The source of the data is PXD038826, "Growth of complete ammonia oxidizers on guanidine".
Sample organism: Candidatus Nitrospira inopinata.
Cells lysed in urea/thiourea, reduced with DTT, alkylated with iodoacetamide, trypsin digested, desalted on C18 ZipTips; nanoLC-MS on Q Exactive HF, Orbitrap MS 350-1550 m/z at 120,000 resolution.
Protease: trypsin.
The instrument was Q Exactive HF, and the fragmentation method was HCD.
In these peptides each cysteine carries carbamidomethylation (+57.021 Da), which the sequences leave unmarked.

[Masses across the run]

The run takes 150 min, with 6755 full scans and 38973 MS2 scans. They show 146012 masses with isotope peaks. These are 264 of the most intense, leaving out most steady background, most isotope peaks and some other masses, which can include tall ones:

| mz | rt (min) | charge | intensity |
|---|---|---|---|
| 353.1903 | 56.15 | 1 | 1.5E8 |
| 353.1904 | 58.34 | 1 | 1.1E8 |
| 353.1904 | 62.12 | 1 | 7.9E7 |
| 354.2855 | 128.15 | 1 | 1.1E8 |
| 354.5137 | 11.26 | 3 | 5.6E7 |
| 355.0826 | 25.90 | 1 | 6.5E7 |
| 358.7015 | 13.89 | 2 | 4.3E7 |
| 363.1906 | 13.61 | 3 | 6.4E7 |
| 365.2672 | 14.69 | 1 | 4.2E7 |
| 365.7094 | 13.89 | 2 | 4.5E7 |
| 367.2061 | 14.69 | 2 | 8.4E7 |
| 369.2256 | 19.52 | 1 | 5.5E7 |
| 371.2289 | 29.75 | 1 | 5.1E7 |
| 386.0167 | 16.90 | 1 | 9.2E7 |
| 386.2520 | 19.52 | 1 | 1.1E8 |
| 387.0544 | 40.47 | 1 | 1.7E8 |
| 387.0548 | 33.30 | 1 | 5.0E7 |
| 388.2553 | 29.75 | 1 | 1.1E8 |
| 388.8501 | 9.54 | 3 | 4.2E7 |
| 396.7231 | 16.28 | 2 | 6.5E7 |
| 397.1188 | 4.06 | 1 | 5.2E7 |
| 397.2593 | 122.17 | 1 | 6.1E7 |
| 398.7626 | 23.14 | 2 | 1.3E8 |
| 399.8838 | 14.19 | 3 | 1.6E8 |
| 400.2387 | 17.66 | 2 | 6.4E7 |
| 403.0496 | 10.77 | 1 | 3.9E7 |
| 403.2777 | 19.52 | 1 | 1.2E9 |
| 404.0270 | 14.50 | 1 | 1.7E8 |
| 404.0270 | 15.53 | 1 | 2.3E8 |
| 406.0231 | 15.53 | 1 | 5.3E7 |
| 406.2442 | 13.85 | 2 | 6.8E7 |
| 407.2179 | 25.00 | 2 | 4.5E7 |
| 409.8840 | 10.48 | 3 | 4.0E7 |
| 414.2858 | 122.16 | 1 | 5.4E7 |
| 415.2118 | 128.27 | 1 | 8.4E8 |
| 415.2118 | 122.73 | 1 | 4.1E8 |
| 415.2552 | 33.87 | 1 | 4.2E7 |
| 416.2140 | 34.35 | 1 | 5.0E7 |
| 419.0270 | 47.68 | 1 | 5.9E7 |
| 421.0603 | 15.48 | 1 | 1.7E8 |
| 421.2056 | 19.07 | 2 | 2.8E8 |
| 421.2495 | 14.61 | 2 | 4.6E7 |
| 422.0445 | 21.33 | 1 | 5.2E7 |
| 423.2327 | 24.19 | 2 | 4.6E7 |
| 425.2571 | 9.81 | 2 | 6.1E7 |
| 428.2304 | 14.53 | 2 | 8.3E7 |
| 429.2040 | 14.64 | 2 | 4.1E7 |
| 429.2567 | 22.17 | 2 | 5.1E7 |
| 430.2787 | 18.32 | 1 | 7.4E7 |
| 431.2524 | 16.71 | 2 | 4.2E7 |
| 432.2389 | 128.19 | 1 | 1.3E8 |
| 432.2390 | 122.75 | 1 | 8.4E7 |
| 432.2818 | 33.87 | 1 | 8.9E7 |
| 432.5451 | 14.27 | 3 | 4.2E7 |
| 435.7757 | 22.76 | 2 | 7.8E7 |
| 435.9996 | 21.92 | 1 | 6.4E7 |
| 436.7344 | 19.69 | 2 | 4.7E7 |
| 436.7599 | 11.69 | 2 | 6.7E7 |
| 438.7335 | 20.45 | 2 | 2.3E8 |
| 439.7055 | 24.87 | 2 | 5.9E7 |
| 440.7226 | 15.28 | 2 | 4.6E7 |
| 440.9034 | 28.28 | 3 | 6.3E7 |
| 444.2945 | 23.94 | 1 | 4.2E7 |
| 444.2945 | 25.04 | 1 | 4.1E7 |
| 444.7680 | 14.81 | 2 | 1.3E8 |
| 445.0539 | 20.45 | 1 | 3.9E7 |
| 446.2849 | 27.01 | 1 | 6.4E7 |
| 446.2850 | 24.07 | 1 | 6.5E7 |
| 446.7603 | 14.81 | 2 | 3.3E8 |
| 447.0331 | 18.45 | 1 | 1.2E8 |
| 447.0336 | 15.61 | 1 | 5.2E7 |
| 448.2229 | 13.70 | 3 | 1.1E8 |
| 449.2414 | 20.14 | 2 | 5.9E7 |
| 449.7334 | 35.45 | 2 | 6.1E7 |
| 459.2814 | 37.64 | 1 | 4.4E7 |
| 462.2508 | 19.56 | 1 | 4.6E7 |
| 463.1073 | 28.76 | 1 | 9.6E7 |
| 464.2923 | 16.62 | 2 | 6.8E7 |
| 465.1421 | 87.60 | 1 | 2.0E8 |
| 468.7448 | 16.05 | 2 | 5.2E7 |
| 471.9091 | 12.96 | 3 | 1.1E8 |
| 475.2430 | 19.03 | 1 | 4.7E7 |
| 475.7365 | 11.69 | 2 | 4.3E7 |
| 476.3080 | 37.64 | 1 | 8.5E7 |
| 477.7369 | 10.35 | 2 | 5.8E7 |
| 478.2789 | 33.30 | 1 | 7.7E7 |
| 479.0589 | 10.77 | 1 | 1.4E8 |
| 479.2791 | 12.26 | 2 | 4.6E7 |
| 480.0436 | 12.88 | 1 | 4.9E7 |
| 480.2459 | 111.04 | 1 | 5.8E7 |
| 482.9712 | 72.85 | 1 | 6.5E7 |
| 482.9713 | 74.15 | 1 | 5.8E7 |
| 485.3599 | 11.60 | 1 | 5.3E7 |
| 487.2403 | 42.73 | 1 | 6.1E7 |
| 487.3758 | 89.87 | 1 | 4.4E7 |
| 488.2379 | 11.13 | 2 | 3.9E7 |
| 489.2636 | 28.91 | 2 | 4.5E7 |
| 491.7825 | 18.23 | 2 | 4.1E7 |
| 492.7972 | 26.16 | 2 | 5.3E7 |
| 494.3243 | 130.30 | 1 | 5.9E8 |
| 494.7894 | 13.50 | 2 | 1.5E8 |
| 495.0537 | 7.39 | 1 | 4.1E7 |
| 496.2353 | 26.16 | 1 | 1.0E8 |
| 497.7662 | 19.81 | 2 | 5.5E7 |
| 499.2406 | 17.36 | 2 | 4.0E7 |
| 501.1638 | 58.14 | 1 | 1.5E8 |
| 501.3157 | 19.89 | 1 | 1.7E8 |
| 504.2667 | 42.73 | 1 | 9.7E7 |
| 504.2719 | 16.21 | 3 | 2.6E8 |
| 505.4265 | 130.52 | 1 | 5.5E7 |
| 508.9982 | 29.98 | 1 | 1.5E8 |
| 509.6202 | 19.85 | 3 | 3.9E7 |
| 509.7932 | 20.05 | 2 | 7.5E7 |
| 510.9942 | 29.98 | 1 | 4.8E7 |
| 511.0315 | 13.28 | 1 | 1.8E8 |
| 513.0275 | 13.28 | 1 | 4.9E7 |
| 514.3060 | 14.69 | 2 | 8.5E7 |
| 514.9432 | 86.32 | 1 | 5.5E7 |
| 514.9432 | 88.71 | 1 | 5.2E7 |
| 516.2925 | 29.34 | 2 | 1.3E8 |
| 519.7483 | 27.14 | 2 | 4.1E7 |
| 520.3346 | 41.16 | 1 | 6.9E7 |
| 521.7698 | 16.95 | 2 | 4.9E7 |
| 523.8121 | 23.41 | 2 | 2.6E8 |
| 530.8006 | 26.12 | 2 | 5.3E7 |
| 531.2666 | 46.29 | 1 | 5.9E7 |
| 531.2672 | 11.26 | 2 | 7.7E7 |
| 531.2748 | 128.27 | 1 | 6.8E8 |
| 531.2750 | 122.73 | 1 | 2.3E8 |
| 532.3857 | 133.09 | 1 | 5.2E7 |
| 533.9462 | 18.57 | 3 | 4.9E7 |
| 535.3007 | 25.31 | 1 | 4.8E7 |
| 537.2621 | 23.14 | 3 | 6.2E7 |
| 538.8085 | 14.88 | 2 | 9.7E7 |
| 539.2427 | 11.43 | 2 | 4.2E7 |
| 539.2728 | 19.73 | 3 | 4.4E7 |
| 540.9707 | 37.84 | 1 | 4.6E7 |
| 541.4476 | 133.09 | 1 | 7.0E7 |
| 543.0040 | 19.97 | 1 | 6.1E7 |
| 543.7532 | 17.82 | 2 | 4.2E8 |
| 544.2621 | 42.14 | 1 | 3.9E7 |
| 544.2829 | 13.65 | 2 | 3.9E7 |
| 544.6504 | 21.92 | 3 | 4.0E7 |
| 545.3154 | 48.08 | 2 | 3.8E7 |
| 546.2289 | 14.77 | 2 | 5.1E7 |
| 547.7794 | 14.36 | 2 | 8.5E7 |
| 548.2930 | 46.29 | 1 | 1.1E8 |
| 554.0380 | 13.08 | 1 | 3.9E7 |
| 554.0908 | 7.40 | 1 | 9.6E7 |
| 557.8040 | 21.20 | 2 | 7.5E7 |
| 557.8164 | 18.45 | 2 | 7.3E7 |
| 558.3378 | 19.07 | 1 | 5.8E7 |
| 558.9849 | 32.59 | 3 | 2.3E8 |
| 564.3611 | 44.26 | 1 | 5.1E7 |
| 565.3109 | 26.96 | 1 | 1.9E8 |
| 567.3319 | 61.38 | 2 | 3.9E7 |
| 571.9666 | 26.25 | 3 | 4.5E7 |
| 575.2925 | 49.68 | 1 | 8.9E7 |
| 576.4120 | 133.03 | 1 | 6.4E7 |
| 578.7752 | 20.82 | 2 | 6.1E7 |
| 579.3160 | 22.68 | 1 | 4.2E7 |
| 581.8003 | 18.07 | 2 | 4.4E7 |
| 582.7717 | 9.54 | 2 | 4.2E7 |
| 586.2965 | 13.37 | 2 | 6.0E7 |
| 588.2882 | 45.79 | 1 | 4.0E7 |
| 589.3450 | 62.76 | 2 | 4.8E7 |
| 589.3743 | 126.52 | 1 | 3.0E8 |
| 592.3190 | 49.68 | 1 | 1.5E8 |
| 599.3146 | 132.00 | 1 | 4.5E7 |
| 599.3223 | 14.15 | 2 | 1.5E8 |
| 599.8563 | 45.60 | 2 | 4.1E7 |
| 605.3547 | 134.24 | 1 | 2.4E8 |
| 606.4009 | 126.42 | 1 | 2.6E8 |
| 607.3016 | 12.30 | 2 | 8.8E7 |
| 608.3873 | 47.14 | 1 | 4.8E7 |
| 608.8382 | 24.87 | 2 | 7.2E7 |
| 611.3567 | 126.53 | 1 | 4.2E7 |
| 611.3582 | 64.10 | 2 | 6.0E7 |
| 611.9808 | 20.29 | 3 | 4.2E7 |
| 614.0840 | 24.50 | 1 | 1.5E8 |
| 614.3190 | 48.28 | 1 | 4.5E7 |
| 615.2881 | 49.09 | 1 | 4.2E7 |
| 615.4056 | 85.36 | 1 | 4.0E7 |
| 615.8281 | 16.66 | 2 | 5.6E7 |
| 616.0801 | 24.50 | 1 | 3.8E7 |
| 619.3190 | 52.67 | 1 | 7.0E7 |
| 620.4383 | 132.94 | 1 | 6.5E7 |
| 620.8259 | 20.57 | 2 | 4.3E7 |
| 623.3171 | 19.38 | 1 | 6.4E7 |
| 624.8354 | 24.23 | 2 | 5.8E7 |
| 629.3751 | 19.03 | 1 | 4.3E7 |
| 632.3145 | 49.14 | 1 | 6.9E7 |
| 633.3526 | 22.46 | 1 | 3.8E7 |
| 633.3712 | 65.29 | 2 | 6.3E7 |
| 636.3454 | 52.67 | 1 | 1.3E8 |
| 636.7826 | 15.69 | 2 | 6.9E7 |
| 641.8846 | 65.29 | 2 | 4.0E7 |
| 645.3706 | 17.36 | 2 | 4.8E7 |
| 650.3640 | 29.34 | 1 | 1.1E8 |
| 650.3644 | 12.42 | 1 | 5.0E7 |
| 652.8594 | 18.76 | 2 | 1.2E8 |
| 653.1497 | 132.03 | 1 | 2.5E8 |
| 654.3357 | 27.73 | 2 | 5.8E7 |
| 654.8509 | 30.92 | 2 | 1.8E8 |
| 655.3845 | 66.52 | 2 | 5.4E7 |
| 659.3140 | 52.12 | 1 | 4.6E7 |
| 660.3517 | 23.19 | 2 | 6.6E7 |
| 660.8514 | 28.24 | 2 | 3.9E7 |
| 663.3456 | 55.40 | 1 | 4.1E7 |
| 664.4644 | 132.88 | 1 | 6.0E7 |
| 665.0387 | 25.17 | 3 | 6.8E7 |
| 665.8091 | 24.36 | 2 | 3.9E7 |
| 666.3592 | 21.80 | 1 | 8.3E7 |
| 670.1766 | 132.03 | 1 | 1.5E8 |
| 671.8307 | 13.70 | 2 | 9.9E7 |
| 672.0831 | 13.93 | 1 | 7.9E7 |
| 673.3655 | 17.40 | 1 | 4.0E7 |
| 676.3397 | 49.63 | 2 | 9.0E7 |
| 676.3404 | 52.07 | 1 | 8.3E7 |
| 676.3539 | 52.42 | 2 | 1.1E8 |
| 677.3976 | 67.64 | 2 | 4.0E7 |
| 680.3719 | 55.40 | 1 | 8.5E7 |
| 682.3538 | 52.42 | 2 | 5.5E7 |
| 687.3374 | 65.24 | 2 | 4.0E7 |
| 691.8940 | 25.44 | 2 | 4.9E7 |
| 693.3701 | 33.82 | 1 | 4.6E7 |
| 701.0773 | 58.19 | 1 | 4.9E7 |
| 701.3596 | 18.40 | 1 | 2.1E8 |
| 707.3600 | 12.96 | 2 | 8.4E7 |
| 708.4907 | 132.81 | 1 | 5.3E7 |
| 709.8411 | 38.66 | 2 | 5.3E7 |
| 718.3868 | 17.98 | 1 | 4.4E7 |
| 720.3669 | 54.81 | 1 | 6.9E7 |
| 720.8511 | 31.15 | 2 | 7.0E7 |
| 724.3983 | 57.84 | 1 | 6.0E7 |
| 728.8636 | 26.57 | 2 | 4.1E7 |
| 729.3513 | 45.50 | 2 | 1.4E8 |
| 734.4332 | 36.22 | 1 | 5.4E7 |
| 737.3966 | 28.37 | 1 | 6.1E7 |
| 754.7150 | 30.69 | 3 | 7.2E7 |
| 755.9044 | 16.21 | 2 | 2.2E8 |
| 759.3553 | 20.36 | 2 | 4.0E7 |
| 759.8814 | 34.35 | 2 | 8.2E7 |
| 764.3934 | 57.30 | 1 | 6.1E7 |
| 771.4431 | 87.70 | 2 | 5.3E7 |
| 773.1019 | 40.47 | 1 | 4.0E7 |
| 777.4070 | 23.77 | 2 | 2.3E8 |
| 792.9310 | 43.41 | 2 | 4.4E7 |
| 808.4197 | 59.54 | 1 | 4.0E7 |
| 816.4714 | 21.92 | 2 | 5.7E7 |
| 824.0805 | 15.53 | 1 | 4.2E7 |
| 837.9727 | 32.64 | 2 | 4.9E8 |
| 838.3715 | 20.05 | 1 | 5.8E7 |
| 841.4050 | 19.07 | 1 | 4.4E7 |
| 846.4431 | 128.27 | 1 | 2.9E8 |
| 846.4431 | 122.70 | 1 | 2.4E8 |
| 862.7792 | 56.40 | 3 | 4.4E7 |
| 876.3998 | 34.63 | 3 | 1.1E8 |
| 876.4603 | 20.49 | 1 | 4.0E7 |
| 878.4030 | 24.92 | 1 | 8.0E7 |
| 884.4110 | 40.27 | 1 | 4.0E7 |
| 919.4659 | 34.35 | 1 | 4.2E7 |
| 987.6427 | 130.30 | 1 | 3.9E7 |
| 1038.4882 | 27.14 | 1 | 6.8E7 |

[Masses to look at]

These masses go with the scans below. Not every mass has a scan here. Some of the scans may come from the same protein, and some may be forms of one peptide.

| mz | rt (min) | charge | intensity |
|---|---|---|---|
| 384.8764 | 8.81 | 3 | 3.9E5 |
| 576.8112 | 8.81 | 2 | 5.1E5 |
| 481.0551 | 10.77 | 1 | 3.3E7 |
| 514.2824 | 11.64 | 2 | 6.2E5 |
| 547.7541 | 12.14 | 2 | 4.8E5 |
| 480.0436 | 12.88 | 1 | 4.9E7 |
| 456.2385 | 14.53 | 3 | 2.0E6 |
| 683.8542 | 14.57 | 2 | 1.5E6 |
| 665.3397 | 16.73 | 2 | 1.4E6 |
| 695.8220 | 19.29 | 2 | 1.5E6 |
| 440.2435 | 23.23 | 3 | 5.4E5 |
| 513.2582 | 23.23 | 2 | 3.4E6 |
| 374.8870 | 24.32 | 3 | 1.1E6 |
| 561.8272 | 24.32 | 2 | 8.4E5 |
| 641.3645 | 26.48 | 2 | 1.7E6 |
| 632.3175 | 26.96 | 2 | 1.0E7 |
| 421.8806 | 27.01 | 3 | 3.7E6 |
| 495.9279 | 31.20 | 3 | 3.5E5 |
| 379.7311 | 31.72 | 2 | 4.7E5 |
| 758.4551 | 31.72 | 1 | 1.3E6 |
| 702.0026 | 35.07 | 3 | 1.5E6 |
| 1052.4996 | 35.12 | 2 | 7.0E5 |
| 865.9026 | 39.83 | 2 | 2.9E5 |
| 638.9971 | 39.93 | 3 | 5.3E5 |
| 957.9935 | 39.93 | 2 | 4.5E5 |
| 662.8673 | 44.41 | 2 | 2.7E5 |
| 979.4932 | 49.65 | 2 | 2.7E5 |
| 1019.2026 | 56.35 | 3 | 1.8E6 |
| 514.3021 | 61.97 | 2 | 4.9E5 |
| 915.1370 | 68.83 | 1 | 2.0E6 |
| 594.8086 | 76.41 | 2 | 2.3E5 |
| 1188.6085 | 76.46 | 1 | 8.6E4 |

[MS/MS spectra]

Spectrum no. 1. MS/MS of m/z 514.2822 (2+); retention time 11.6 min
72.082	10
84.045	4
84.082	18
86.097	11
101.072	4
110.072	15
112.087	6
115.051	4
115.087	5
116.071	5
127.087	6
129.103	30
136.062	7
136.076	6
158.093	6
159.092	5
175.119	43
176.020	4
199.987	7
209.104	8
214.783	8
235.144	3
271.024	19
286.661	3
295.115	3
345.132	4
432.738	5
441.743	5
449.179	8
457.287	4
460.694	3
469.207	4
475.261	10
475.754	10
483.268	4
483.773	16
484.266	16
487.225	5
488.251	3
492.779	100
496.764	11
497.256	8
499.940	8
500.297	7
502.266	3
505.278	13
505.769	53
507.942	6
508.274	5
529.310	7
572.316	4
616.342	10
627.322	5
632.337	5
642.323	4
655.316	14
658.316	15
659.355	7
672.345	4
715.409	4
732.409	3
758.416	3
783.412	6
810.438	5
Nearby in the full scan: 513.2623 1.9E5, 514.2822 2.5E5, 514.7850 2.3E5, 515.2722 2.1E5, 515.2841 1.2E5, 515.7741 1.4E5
Sequence: unassigned

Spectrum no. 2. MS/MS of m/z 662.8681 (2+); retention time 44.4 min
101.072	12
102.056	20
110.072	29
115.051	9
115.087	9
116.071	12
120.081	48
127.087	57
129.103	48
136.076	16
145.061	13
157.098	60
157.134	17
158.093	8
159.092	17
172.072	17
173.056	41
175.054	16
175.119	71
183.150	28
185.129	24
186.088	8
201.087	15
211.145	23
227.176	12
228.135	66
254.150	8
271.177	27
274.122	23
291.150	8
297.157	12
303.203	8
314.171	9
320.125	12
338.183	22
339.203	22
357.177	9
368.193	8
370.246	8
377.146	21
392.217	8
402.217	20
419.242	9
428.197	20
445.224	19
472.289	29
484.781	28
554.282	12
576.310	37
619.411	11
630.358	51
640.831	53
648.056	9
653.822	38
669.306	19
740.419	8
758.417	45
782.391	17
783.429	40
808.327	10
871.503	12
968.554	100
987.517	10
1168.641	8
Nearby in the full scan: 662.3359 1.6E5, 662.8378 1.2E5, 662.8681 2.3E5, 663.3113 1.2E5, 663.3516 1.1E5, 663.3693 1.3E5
Sequence: (+43.01)-LAEPLQGTPTVR [probable]
Annotation: 101.072 is Q immonium | 102.056 is E immonium | 129.103 is a1 | 157.098 is b1 | 158.093 is y1-17 | 175.119 is y1 | 228.135 is b2 | 339.203 is int PLQ | 357.177 is b3 | 472.289 is y4 | 484.781 is y9^2 | 576.310 is y11-17^2 | 630.358 is y6 | 758.417 is y7 | 871.503 is y8 | 968.554 is y9 | 1168.641 is y11

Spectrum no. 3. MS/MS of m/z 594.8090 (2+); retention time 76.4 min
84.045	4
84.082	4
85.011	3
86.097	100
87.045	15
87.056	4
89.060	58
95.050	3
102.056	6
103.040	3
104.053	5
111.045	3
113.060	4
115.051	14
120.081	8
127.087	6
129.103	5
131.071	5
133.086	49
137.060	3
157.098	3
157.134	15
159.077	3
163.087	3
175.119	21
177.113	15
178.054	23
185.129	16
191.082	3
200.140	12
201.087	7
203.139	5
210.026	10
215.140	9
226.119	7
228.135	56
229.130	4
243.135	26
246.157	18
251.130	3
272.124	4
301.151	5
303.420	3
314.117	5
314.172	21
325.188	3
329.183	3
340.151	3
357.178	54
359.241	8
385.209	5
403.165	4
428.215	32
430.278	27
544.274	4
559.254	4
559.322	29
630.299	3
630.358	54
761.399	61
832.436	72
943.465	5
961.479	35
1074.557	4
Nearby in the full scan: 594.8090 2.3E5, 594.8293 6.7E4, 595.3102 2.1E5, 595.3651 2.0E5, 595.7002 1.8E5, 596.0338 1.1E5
Sequence: (+43.01)-ALEAMAEALAR [probable]
Annotation: 84.045 is E-18 immonium | 86.097 is L/I immonium | 87.056 is a1 | 102.056 is E immonium | 104.053 is M immonium | 115.051 is b1 | 157.134 is int AL-28 | 175.119 is y1 | 185.129 is int AL | 200.140 is a2 | 201.087 is int EA | 215.140 is int LE-28 | 228.135 is b2 | 229.130 is y2-17 | 243.135 is int LE | 246.157 is y2 | 272.124 is int AEA | 314.172 is int LEA | 329.183 is a3 | 357.178 is b3 | 359.241 is y3 | 385.209 is int AEAL | 403.165 is int EAMA | 428.215 is b4 | 430.278 is y4 | 559.254 is b5 | 559.322 is y5 | 630.299 is b6 | 630.358 is y6 | 761.399 is y7 | 832.436 is y8 | 943.465 is b9 | 961.479 is y9 | 1074.557 is y10

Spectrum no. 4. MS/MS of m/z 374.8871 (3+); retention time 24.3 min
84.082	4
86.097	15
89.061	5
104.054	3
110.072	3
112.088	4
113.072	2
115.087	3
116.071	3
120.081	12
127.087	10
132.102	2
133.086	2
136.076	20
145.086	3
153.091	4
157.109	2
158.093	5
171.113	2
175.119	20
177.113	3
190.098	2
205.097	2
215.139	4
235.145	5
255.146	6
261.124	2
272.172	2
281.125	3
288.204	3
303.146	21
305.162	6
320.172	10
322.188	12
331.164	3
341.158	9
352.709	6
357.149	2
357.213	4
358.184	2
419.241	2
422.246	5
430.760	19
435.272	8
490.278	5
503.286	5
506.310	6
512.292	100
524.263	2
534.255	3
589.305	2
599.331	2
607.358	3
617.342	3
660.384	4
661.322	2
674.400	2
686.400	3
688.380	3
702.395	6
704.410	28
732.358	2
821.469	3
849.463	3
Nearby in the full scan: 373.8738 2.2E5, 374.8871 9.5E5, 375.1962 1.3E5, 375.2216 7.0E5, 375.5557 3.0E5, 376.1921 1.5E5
Sequence: VYRPTALFR [confident]
Annotation: 86.097 is L/I immonium | 112.088 is R-17 immonium | 120.081 is F immonium | 136.076 is Y immonium | 157.109 is y1-18 | 158.093 is y1-17 | 175.119 is y1 | 235.145 is a2 | 305.162 is y2-17 | 320.172 is int YR | 322.188 is y2 | 352.709 is y6^2 | 419.241 is b3 | 422.246 is y7-17^2 | 430.760 is y7^2 | 435.272 is y3 | 503.286 is y8-18^2 | 506.310 is y4 | 512.292 is y8^2 | 599.331 is b5-18 | 607.358 is y5 | 617.342 is b5 | 660.384 is a6 | 686.400 is y6-18 | 688.380 is b6 | 704.410 is y6

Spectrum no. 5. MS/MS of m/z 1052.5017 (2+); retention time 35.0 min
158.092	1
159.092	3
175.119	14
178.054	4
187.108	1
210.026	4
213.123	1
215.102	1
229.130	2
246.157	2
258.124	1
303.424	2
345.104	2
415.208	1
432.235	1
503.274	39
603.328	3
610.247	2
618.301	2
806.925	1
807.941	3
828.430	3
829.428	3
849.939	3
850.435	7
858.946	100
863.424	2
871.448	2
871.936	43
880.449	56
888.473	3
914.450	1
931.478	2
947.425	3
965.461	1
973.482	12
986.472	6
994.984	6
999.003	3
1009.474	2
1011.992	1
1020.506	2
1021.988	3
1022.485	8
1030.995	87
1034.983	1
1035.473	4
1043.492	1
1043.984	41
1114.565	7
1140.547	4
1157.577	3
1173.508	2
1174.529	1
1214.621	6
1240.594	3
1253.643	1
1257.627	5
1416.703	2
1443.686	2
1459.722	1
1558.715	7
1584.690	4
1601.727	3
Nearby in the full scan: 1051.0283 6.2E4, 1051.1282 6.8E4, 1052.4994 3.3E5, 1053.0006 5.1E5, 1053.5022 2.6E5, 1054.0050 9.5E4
Sequence: DNDPSVYRPEAAK(+43.01)DAWAR [probable]
Annotation: 158.092 is y1-17 | 159.092 is W immonium | 175.119 is y1 | 187.108 is int SV | 229.130 is y2-17 | 246.157 is y2 | 258.124 is int AW | 345.104 is b3 | 415.208 is y3-17 | 432.235 is y3 | 503.274 is y4 | 603.328 is int PSVYR | 610.247 is b6-18 | 618.301 is y5 | 871.448 is y15-18^2 | 871.936 is y15-17^2 | 880.449 is y15^2 | 914.450 is y8-17 | 931.478 is y8 | 947.425 is b8 | 986.472 is y17-17^2 | 994.984 is y17^2 | 1043.492 is parent-18^2 | 1043.984 is parent-17^2 | 1140.547 is y10-17 | 1157.577 is y10 | 1459.722 is y12-17 | 1584.690 is b14-17 | 1601.727 is b14

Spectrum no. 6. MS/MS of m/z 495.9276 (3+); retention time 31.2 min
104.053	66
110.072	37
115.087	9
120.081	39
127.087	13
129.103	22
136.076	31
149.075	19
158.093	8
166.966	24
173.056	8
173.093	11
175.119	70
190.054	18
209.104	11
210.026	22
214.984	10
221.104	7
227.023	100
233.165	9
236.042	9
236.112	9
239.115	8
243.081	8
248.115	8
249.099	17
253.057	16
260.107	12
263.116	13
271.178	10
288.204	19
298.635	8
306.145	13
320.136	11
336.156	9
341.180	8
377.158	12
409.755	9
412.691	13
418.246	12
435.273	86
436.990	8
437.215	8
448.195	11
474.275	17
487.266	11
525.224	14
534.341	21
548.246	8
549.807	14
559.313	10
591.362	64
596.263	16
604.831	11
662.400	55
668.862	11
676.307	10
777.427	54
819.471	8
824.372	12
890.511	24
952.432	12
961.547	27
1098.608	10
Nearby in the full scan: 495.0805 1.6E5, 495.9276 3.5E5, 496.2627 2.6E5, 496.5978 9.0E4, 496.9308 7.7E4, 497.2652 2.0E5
Sequence: MQQHALDAGVFIR [confident]
Annotation: 104.053 is M immonium | 110.072 is H immonium | 120.081 is F immonium | 158.093 is y1-17 | 175.119 is y1 | 209.104 is int HA | 243.081 is b2-17 | 260.107 is b2 | 263.116 is b4^2 | 271.178 is y2-17 | 288.204 is y2 | 298.635 is b5^2 | 412.691 is b7^2 | 418.246 is y3-17 | 435.273 is y3 | 437.215 is int HALD | 525.224 is b4 | 534.341 is y4 | 549.807 is y10^2 | 591.362 is y5 | 596.263 is b5 | 604.831 is y11-18^2 | 662.400 is y6 | 668.862 is y12-18^2 | 777.427 is y7 | 824.372 is b7 | 890.511 is y8 | 952.432 is b9 | 961.547 is y9 | 1098.608 is y10

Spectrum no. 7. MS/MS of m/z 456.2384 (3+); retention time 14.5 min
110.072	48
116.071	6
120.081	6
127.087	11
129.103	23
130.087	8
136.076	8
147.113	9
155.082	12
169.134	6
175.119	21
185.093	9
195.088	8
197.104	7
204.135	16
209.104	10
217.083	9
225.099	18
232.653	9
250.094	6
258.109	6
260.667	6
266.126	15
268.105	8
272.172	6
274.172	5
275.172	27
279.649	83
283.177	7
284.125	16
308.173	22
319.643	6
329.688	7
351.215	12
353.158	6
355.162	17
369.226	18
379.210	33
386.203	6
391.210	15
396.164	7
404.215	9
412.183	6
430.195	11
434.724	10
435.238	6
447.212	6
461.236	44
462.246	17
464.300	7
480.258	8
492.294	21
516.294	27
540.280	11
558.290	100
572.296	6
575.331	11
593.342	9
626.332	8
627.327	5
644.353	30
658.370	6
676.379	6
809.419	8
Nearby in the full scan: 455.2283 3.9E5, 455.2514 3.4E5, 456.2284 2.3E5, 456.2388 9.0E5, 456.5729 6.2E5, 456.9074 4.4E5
Sequence: LGHALTTDPGEAGK [confident]
Annotation: 110.072 is H immonium | 127.087 is int PG-28 | 129.103 is y1-18 | 130.087 is y1-17 | 147.113 is y1 | 155.082 is int PG | 195.088 is int GH | 204.135 is y2 | 209.104 is int HA | 217.083 is int TD | 258.109 is int GEA | 266.126 is int GHA | 275.172 is y3 | 279.649 is y6^2 | 284.125 is int PGE | 308.173 is b3 | 351.215 is a4 | 355.162 is int PGEA | 379.210 is b4 | 386.203 is y4-18 | 404.215 is y4 | 412.183 is int PGEAG | 461.236 is y5 | 464.300 is a5 | 492.294 is b5 | 540.280 is y6-18 | 558.290 is y6 | 575.331 is b6-18 | 593.342 is b6 | 676.379 is b7-18 | 809.419 is b8

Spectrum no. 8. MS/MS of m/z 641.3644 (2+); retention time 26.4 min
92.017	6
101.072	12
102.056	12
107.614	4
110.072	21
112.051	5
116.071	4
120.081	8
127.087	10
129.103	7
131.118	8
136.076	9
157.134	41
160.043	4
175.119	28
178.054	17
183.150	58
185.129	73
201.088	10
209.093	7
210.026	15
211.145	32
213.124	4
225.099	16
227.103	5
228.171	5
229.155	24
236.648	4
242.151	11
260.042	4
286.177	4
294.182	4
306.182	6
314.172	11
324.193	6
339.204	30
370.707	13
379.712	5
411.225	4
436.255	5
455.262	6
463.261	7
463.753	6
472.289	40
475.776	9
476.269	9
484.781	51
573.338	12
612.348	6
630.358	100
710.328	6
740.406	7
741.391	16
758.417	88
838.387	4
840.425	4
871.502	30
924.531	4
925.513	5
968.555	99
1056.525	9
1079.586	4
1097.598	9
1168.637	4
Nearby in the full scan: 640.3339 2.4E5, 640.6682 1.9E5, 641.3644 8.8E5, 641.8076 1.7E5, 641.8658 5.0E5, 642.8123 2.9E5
Compared with scan 2, the neutral mass is about 43.01 Da lighter. The peaks in common include that scan's y1, y4, y6, y7, y8, y9, y9^2 and y11. Shifted by that mass: scan 2's b2 to 185.129, b3 to 314.172.
Sequence: LAEPLQGTPTVR [confident]
Annotation: 101.072 is Q immonium | 102.056 is E immonium | 157.134 is a2 | 175.119 is y1 | 183.150 is int PL-28 | 185.129 is b2 | 201.088 is int AE | 209.093 is int EP-18 | 211.145 is int PL | 227.103 is int EP | 242.151 is int LQ | 286.177 is a3 | 314.172 is b3 | 339.204 is int PLQ | 370.707 is y7-18^2 | 379.712 is y7^2 | 411.225 is b4 | 436.255 is y8^2 | 455.262 is y4-17 | 472.289 is y4 | 475.776 is y9-18^2 | 476.269 is y9-17^2 | 484.781 is y9^2 | 573.338 is y5 | 612.348 is y6-18 | 630.358 is y6 | 740.406 is y7-18 | 741.391 is y7-17 | 758.417 is y7 | 871.502 is y8 | 968.555 is y9 | 1079.586 is y10-18 | 1097.598 is y10 | 1168.637 is y11

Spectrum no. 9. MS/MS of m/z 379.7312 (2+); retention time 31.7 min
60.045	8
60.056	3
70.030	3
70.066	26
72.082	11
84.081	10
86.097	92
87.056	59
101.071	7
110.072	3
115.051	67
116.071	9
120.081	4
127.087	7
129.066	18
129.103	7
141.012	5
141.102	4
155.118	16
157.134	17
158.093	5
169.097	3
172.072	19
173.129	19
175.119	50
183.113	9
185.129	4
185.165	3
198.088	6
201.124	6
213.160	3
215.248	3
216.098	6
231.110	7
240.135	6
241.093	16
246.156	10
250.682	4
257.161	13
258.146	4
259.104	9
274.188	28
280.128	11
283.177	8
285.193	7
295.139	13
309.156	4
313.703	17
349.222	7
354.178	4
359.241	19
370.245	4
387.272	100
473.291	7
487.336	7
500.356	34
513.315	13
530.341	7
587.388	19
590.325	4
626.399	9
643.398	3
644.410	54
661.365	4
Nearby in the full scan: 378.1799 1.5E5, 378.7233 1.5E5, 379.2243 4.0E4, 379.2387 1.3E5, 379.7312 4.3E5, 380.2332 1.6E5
Sequence: (+43.01)-AGVTLVR [probable]
Annotation: 72.082 is V immonium | 86.097 is L/I immonium | 87.056 is a1 | 115.051 is b1 | 158.093 is y1-17 | 172.072 is b2 | 173.129 is int VT-28 | 175.119 is y1 | 183.113 is int VT-18 | 185.165 is int LV-28 | 201.124 is int VT | 213.160 is int LV | 240.135 is int GVT-18 | 257.161 is y2-17 | 258.146 is int GVT | 274.188 is y2 | 285.193 is y5-18^2 | 313.703 is y6-18^2 | 354.178 is b4-18 | 370.245 is y3-17 | 387.272 is y3 | 587.388 is y5 | 626.399 is y6-18 | 644.410 is y6

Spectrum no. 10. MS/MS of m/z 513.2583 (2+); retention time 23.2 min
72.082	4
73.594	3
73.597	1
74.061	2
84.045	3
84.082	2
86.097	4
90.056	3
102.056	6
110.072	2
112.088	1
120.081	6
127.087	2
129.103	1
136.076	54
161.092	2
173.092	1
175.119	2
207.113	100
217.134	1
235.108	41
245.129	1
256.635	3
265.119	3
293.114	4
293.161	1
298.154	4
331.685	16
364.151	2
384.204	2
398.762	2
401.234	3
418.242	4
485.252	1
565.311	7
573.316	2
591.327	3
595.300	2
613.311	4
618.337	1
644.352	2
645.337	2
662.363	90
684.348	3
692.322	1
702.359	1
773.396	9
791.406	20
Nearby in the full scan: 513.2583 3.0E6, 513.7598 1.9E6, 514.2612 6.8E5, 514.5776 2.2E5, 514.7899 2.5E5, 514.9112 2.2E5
Sequence: AYEPFRTAA [confident]
Annotation: 74.061 is T immonium | 84.045 is E-18 immonium | 90.056 is y1 | 102.056 is E immonium | 112.088 is R-17 immonium | 120.081 is F immonium | 136.076 is Y immonium | 161.092 is y2 | 173.092 is int TA | 207.113 is a2 | 217.134 is int PF-28 | 235.108 is b2 | 245.129 is int PF | 265.119 is int YE-28 | 293.114 is int YE | 331.685 is y6^2 | 364.151 is b3 | 418.242 is y4 | 565.311 is y5 | 573.316 is int PFRTA | 644.352 is y6-18 | 645.337 is y6-17 | 662.363 is y6 | 773.396 is y7-18 | 791.406 is y7

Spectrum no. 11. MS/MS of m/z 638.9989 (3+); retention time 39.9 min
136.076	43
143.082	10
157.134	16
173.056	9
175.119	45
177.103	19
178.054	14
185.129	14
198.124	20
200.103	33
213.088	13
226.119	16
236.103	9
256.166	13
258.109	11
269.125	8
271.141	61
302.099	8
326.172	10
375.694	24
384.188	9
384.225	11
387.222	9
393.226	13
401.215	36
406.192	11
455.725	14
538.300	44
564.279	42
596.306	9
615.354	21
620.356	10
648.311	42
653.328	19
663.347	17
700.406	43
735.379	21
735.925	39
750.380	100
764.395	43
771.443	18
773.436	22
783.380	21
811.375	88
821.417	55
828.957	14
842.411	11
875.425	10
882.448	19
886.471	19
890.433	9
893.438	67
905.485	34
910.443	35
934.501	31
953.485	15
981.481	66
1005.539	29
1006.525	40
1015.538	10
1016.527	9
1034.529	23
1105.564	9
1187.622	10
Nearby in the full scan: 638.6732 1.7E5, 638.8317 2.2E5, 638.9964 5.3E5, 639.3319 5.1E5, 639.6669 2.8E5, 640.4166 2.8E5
Sequence: RYAAEGYVAIAPDLYSR [confident]
Annotation: 136.076 is Y immonium | 143.082 is int AA | 157.134 is int AI-28 | 175.119 is y1 | 185.129 is int AI | 213.088 is int PD | 256.166 is int AIA | 258.109 is int AEG | 326.172 is int PDL | 375.694 is y6^2 | 406.192 is b7^2 | 455.725 is b8^2 | 538.300 is y4 | 648.311 is b6 | 653.328 is y5 | 750.380 is y6 | 783.380 is a7 | 811.375 is b7 | 821.417 is y7 | 882.448 is a8 | 910.443 is b8 | 934.501 is y8 | 953.485 is a9 | 981.481 is b9 | 1005.539 is y9

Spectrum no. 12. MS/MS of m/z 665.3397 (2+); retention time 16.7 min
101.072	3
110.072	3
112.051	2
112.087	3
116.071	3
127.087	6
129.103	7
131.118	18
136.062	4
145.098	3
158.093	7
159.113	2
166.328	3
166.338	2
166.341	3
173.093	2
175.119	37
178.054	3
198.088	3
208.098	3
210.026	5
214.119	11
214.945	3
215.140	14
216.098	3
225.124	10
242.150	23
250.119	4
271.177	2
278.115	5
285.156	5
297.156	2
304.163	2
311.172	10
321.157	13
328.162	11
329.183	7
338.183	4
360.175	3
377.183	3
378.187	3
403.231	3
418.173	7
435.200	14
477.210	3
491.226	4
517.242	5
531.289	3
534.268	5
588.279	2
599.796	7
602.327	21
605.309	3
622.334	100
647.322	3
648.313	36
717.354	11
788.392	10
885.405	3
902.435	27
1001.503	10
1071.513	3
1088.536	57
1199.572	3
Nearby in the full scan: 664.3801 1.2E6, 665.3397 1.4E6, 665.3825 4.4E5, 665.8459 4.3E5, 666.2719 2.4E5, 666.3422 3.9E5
Sequence: IQSVNADAQVER [probable]
Annotation: 101.072 is Q immonium | 112.087 is R-17 immonium | 158.093 is y1-17 | 175.119 is y1 | 198.088 is int QS-18 | 214.119 is int VN | 216.098 is int QS | 225.124 is b2-17 | 242.150 is b2 | 285.156 is int VNA | 304.163 is y2 | 311.172 is b3-18 | 329.183 is b3 | 403.231 is y3 | 531.289 is y4 | 599.796 is y11-18^2 | 602.327 is y5 | 717.354 is y6 | 788.392 is y7 | 885.405 is y8-17 | 902.435 is y8 | 1001.503 is y9 | 1071.513 is y10-17 | 1088.536 is y10 | 1199.572 is y11-17

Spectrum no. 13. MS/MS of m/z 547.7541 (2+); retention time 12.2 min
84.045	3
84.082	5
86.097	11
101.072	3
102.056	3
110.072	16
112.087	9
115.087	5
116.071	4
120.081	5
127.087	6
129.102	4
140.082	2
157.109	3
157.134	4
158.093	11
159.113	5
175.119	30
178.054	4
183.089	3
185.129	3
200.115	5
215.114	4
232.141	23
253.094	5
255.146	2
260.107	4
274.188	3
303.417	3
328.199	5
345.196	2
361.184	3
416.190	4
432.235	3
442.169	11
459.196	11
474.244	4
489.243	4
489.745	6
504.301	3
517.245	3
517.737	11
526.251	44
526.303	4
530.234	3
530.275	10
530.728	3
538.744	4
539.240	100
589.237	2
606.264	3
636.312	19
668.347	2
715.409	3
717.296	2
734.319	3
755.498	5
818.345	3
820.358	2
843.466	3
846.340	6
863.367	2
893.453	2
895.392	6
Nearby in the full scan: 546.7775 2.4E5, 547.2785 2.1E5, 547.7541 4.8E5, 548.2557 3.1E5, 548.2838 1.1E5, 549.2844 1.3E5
Sequence: (+43.01)-RGSDFQEGR [probable]
Annotation: 84.045 is E-18 immonium | 101.072 is Q immonium | 102.056 is E immonium | 112.087 is R-17 immonium | 120.081 is F immonium | 157.109 is y1-18 | 158.093 is y1-17 | 175.119 is y1 | 200.115 is b1 | 215.114 is y2-17 | 232.141 is y2 | 361.184 is y3 | 442.169 is b4-17 | 459.196 is b4 | 489.243 is y4 | 538.744 is parent-18^2 | 539.240 is parent-17^2 | 589.237 is b5-17 | 606.264 is b5 | 636.312 is y5 | 717.296 is b6-17 | 734.319 is b6 | 820.358 is y7-18 | 846.340 is b7-17 | 863.367 is b7 | 895.392 is y8

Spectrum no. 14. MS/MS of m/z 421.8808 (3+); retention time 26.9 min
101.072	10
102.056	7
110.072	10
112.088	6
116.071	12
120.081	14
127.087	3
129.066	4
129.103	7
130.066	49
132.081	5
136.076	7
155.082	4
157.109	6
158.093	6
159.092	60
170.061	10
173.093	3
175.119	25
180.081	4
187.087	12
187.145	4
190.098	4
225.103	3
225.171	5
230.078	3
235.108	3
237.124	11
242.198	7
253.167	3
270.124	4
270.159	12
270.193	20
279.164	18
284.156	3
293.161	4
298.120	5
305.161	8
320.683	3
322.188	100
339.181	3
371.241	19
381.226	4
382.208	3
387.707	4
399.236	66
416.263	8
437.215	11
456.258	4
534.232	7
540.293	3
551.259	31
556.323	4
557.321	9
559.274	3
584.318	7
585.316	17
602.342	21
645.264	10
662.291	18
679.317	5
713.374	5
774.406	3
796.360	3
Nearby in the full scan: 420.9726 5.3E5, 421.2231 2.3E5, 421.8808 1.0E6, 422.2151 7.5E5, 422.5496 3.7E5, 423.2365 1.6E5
Sequence: RLEWQNDFR [probable]
Annotation: 101.072 is Q immonium | 102.056 is E immonium | 112.088 is R-17 immonium | 120.081 is F immonium | 127.087 is b2-17^2 | 157.109 is y1-18 | 158.093 is y1-17 | 159.092 is W immonium | 175.119 is y1 | 230.078 is int ND | 242.198 is a2 | 253.167 is b2-17 | 270.193 is b2 | 284.156 is b4-18^2 | 293.161 is b4^2 | 305.161 is y2-17 | 322.188 is y2 | 371.241 is a3 | 381.226 is b3-18 | 382.208 is b3-17 | 399.236 is b3 | 437.215 is y3 | 534.232 is y4-17 | 551.259 is y4 | 557.321 is a4 | 585.316 is b4 | 662.291 is y5-17 | 679.317 is y5 | 713.374 is b5

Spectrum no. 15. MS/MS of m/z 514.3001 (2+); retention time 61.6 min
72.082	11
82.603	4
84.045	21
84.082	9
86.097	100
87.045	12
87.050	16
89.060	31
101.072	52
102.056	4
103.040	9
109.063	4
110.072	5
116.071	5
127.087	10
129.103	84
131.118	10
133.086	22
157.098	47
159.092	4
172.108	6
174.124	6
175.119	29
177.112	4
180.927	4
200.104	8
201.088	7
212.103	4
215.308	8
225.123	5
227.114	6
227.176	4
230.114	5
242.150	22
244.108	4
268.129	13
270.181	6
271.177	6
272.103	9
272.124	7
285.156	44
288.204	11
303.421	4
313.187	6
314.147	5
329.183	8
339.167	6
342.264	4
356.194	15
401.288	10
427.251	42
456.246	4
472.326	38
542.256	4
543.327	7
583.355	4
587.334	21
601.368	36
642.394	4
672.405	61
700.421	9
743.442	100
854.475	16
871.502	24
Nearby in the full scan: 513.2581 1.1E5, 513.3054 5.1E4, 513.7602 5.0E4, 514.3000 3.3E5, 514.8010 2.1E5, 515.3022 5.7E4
Sequence: (+43.01)-IQAAEALLR [probable]
Annotation: 84.045 is E-18 immonium | 86.097 is L/I immonium | 101.072 is Q immonium | 102.056 is E immonium | 129.103 is a1 | 157.098 is b1 | 172.108 is int QA-28 | 175.119 is y1 | 200.104 is int QA | 201.088 is int AE | 227.176 is int LL | 268.129 is b2-17 | 271.177 is y2-17 | 272.124 is int AAE | 285.156 is b2 | 288.204 is y2 | 339.167 is b3-17 | 356.194 is b3 | 401.288 is y3 | 427.251 is y8-18^2 | 472.326 is y4 | 583.355 is y5-18 | 601.368 is y5 | 672.405 is y6 | 743.442 is y7 | 854.475 is y8-17 | 871.502 is y8

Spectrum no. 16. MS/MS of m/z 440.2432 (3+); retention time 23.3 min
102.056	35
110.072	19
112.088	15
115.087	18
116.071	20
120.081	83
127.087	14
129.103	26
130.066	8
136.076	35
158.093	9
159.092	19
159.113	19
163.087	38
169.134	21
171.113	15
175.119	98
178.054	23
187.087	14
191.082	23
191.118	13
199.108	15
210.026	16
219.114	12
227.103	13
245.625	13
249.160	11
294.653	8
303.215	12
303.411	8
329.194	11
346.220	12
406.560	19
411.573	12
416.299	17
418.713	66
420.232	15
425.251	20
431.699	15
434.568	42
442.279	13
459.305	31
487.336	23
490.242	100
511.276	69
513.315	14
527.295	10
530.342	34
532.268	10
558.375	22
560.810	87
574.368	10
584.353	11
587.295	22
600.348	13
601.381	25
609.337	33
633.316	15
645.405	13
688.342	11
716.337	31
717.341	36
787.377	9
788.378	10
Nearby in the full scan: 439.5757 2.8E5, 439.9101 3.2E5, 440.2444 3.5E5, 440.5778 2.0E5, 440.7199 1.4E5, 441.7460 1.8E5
Sequence: TPVGDRYLLER [probable]
Annotation: 102.056 is E immonium | 112.088 is R-17 immonium | 136.076 is Y immonium | 158.093 is y1-17 | 171.113 is a2 | 175.119 is y1 | 199.108 is b2 | 406.560 is y10^3 | 425.251 is y6^2 | 434.568 is parent-17^3 | 511.276 is y8^2 | 560.810 is y9^2 | 609.337 is y10^2 | 688.342 is int PVGDRY

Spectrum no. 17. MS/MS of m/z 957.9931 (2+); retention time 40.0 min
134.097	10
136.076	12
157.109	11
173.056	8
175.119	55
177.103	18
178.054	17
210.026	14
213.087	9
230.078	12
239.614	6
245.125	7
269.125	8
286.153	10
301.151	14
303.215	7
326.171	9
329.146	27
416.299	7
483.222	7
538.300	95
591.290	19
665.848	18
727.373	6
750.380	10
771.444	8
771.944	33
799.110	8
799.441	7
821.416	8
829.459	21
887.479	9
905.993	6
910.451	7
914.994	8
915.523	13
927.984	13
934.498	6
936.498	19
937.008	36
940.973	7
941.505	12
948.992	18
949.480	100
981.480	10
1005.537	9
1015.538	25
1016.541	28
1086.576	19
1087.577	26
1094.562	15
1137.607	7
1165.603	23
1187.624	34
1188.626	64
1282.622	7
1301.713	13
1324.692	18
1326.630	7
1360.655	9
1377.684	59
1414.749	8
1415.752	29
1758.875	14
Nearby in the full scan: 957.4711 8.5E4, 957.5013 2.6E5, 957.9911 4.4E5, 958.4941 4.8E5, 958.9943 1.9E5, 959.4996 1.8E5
The same neutral mass as scan 11, in a different charge state and at about the same time. The peaks in common include that scan's b8, b9, y1, y4, y6, y7, y8 and y9.
Sequence: RYAAEGYVAIAPDLYSR [confident]
Annotation: 136.076 is Y immonium | 157.109 is y1-18 | 175.119 is y1 | 213.087 is int PD | 245.125 is y2-17 | 326.171 is int PDL | 329.146 is int AAEG | 538.300 is y4 | 591.290 is b5 | 727.373 is y13^2 | 750.380 is y6 | 821.416 is y7 | 910.451 is b8 | 934.498 is y8 | 948.992 is parent-18^2 | 949.480 is parent-17^2 | 981.480 is b9 | 1005.537 is y9 | 1087.577 is y10-17 | 1094.562 is b10 | 1137.607 is a11 | 1165.603 is b11 | 1324.692 is y12 | 1360.655 is b13-17 | 1377.684 is b13 | 1758.875 is y16

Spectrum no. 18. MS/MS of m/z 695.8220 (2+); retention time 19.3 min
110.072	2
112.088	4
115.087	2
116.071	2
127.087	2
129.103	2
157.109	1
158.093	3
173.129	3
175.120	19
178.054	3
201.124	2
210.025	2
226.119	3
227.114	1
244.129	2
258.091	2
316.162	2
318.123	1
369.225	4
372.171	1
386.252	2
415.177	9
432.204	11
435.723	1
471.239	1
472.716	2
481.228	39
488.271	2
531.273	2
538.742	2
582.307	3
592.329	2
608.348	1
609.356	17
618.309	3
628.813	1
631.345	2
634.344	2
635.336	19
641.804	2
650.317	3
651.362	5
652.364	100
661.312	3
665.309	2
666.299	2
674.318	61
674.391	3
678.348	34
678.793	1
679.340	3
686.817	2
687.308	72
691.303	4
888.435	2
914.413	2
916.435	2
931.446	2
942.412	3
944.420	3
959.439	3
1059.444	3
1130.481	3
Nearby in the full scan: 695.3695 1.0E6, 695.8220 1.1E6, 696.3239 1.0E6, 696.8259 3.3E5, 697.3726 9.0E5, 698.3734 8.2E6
Sequence: (+43.01)-SLADNRCVPCR [probable]
Annotation: 112.088 is R-17 immonium | 157.109 is y1-18 | 158.093 is y1-17 | 175.120 is y1 | 226.119 is b2-18 | 244.129 is b2 | 318.123 is y2-17 | 415.177 is y3-17 | 432.204 is y3 | 472.716 is y7-17^2 | 481.228 is y7^2 | 531.273 is y4 | 538.742 is y8^2 | 686.817 is parent-18^2 | 687.308 is parent-17^2 | 691.303 is y5 | 931.446 is a8 | 942.412 is b8-17 | 944.420 is y7-17 | 959.439 is b8 | 1059.444 is y8-17 | 1130.481 is y9-17

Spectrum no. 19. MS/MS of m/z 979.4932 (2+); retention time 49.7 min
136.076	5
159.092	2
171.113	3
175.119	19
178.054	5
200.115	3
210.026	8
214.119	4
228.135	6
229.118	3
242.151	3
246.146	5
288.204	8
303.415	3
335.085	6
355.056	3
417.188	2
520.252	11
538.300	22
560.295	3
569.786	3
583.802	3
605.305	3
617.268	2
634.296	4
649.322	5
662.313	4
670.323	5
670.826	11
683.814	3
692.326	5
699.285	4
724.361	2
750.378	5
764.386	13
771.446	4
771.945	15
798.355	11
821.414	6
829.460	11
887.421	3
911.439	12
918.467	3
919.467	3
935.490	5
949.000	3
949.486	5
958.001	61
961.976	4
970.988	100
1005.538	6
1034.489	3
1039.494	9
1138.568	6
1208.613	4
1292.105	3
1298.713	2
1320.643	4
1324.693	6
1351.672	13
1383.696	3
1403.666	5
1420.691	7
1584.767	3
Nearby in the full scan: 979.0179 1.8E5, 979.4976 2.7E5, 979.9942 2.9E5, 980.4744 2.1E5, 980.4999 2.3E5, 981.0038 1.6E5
Sequence: (+43.01)-RYAAEGYVAIAPDLYSR [possible]
Annotation: 136.076 is Y immonium | 175.119 is y1 | 200.115 is b1 | 417.188 is b3-17 | 538.300 is y4 | 617.268 is b5-17 | 634.296 is b5 | 750.378 is y6 | 821.414 is y7 | 970.988 is parent-17^2 | 1005.538 is y9 | 1208.613 is b11 | 1324.693 is y12 | 1403.666 is b13-17 | 1420.691 is b13

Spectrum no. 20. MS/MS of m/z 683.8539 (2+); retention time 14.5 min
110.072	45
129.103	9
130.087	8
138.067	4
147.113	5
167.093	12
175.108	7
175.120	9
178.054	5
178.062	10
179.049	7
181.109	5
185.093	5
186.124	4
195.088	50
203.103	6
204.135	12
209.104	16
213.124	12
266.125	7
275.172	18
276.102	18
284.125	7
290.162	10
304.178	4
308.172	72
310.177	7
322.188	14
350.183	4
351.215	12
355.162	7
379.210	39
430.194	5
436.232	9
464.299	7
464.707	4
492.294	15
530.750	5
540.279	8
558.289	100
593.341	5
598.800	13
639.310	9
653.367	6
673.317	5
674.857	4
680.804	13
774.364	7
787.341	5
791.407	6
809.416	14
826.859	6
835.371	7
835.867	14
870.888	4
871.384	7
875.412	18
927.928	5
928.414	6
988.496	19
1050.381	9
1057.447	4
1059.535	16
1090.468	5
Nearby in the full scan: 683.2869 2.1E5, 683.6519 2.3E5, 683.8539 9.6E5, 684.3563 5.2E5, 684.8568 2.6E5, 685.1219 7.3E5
The same neutral mass as scan 7, in a different charge state and at about the same time. The peaks in common include scan 7's b4, b5, b6, b8, y1, y2, y3 and y6.
Sequence: LGHALTTDPGEAGK [confident]
Annotation: 110.072 is H immonium | 129.103 is y1-18 | 130.087 is y1-17 | 147.113 is y1 | 167.093 is int GH-28 | 175.108 is int TT-28 | 181.109 is int HA-28 | 185.093 is int TT-18 | 186.124 is y2-18 | 195.088 is int GH | 203.103 is int TT | 204.135 is y2 | 209.104 is int HA | 266.125 is int GHA | 275.172 is y3 | 284.125 is int PGE | 290.162 is b3-18 | 308.172 is b3 | 322.188 is int HAL | 351.215 is a4 | 355.162 is int PGEA | 379.210 is b4 | 464.299 is a5 | 492.294 is b5 | 540.279 is y6-18 | 558.289 is y6 | 593.341 is b6 | 598.800 is y12^2 | 673.317 is y7 | 774.364 is y8 | 791.407 is b8-18 | 809.416 is b8 | 875.412 is y9 | 988.496 is y10 | 1059.535 is y11

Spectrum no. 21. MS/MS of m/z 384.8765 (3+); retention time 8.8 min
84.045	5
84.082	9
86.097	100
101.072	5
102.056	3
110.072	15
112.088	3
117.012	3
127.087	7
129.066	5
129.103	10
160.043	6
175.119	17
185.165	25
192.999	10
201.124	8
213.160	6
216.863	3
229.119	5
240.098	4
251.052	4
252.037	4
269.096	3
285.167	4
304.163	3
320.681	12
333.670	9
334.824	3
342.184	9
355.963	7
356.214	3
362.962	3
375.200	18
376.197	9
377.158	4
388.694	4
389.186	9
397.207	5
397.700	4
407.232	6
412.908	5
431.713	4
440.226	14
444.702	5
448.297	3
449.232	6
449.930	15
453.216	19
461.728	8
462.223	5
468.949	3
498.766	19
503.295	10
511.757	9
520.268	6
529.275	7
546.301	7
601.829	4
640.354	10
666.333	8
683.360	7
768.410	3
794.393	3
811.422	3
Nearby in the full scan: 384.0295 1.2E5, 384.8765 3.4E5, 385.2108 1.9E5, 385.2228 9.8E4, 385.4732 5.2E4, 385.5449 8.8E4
Sequence: IVEQHK(+43.01)AER [probable]
Annotation: 84.045 is E-18 immonium | 86.097 is L/I immonium | 101.072 is Q immonium | 102.056 is E immonium | 110.072 is H immonium | 112.088 is R-17 immonium | 175.119 is y1 | 185.165 is a2 | 201.124 is int VE-28 | 213.160 is b2 | 229.119 is int VE | 304.163 is y2 | 333.670 is y5-17^2 | 342.184 is y5^2 | 375.200 is y3 | 397.207 is y6-18^2 | 397.700 is y6-17^2 | 461.728 is y7-18^2 | 462.223 is y7-17^2 | 511.757 is y8-17^2 | 520.268 is y8^2 | 529.275 is y4-17 | 546.301 is y4 | 666.333 is y5-17 | 683.360 is y5 | 794.393 is y6-17 | 811.422 is y6

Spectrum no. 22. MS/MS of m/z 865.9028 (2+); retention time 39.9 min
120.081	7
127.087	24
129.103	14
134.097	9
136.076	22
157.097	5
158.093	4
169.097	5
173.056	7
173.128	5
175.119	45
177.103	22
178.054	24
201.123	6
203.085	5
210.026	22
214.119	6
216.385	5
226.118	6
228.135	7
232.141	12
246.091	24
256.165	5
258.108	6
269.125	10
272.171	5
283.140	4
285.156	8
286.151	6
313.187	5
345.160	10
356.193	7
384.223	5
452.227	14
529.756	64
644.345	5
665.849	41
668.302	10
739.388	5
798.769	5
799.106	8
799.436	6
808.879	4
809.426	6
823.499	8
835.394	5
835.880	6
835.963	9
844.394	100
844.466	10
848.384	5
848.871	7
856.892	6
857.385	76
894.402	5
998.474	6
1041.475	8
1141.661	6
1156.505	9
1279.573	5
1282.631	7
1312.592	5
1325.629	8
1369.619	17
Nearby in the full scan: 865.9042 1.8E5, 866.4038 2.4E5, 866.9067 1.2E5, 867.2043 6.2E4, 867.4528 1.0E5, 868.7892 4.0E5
Sequence: (+43.01)-AMVGGVDFSRSEYNR [probable]
Annotation: 120.081 is F immonium | 129.103 is int VG-28 | 136.076 is Y immonium | 157.097 is int VG | 158.093 is y1-17 | 175.119 is y1 | 214.119 is int VGG | 246.091 is b2 | 313.187 is int VGGV | 345.160 is b3 | 452.227 is y3 | 529.756 is y8^2 | 668.302 is y5 | 808.879 is y14^2 | 856.892 is parent-18^2 | 857.385 is parent-17^2 | 894.402 is y7-17 | 1041.475 is y8-17 | 1156.505 is y9-17 | 1279.573 is b12 | 1312.592 is y11-17 | 1369.619 is y12-17

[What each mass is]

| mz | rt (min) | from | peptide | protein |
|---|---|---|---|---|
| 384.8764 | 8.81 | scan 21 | IVEQHK(+43.01)AER | fusA |
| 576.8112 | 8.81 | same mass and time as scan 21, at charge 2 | IVEQHK(+43.01)AER | fusA |
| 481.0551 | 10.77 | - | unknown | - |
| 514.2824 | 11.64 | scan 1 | unknown | - |
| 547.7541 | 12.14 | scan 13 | (+43.01)-RGSDFQEGR | Uncharacterized protein (A0A0S4KYY2) |
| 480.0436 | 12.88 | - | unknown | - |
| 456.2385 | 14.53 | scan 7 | LGHALTTDPGEAGK | Dienelactone hydrolase-like enzyme (A0A0S4KT57) |
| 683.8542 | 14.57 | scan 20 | LGHALTTDPGEAGK | Dienelactone hydrolase-like enzyme (A0A0S4KT57) |
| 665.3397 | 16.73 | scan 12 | IQSVNADAQVER | fusA |
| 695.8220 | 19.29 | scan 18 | (+43.01)-SLADNRCVPCR | Putative pterin-4-alpha-carbinolamine dehydratase (A0A0S4KRP0) |
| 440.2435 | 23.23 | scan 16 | TPVGDRYLLER | glmM |
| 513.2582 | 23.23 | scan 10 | AYEPFRTAA | Putative pterin-4-alpha-carbinolamine dehydratase (A0A0S4KRP0) |
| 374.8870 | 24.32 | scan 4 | VYRPTALFR | Glycoside hydrolase, family 15 (A0A0S4KWX0) |
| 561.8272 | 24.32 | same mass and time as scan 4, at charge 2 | VYRPTALFR | Glycoside hydrolase, family 15 (A0A0S4KWX0) |
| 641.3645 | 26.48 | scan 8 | LAEPLQGTPTVR | Glycoside hydrolase, family 15 (A0A0S4KWX0) |
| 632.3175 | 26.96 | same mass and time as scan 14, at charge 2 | RLEWQNDFR | Putative Vitamin B12 transporter BtuB (A0A0S4L0I7) |
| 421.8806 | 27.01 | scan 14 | RLEWQNDFR | Putative Vitamin B12 transporter BtuB (A0A0S4L0I7) |
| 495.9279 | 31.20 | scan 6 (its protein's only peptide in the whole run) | MQQHALDAGVFIR | argK (rests on one peptide) |
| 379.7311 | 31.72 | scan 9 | (+43.01)-AGVTLVR | glmM |
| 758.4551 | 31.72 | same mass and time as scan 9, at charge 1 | (+43.01)-AGVTLVR | glmM |
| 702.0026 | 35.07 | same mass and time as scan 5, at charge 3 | DNDPSVYRPEAAK(+43.01)DAWAR | Dienelactone hydrolase-like enzyme (A0A0S4KT57) |
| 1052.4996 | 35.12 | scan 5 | DNDPSVYRPEAAK(+43.01)DAWAR | Dienelactone hydrolase-like enzyme (A0A0S4KT57) |
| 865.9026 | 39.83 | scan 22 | (+43.01)-AMVGGVDFSRSEYNR | mrcA |
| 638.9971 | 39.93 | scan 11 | RYAAEGYVAIAPDLYSR | Dienelactone hydrolase-like enzyme (A0A0S4KT57) |
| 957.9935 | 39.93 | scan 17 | RYAAEGYVAIAPDLYSR | Dienelactone hydrolase-like enzyme (A0A0S4KT57) |
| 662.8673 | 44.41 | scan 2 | (+43.01)-LAEPLQGTPTVR | Glycoside hydrolase, family 15 (A0A0S4KWX0) |
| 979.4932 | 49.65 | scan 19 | (+43.01)-RYAAEGYVAIAPDLYSR (only a guess) | Dienelactone hydrolase-like enzyme (A0A0S4KT57), if the peptide is right |
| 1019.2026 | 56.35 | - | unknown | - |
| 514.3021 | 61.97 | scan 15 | (+43.01)-IQAAEALLR | Glycoside hydrolase, family 15 (A0A0S4KWX0) |
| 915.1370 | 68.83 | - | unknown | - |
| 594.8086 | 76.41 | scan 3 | (+43.01)-ALEAMAEALAR | Uncharacterized protein (A0A0S4KYY2) |
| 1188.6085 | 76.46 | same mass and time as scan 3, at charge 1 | (+43.01)-ALEAMAEALAR | Uncharacterized protein (A0A0S4KYY2) |

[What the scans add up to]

- Scans 2, 4, 8 and 15: 3 peptides of Glycoside hydrolase, family 15 (NITINOP_2748, A0A0S4KWX0, Candidatus Nitrospira). These scans cover residues 98-118 and 437-445 of its 594 residues.
- Scans 3 and 13: 2 peptides of Uncharacterized protein (NITINOP_2616, A0A0S4KYY2, Candidatus Nitrospira). These scans cover residues 129-139 and 212-220 of its 337 residues.
- Scans 5, 7, 11, 17 and 20: 3 peptides of Dienelactone hydrolase-like enzyme (NITINOP_1987, A0A0S4KT57, Candidatus Nitrospira). These scans cover residues 54-84 and 207-224 of its 234 residues. Scan 19 may belong here too.
- Scans 9 and 16: 2 peptides of Phosphoglucosamine mutase (glmM, A0A0S4KYI8, Candidatus Nitrospira). These scans cover residues 300-317 of its 449 residues.
- Scans 10 and 18: 2 peptides of Putative pterin-4-alpha-carbinolamine dehydratase (NITINOP_1440, A0A0S4KRP0, Candidatus Nitrospira). These scans cover residues 2-12 and 107-115 of its 115 residues.
- Scans 12 and 21: 2 peptides of Elongation factor G (fusA, A0A0S4KT37, Candidatus Nitrospira). These scans cover residues 630-641 and 686-694 of its 700 residues.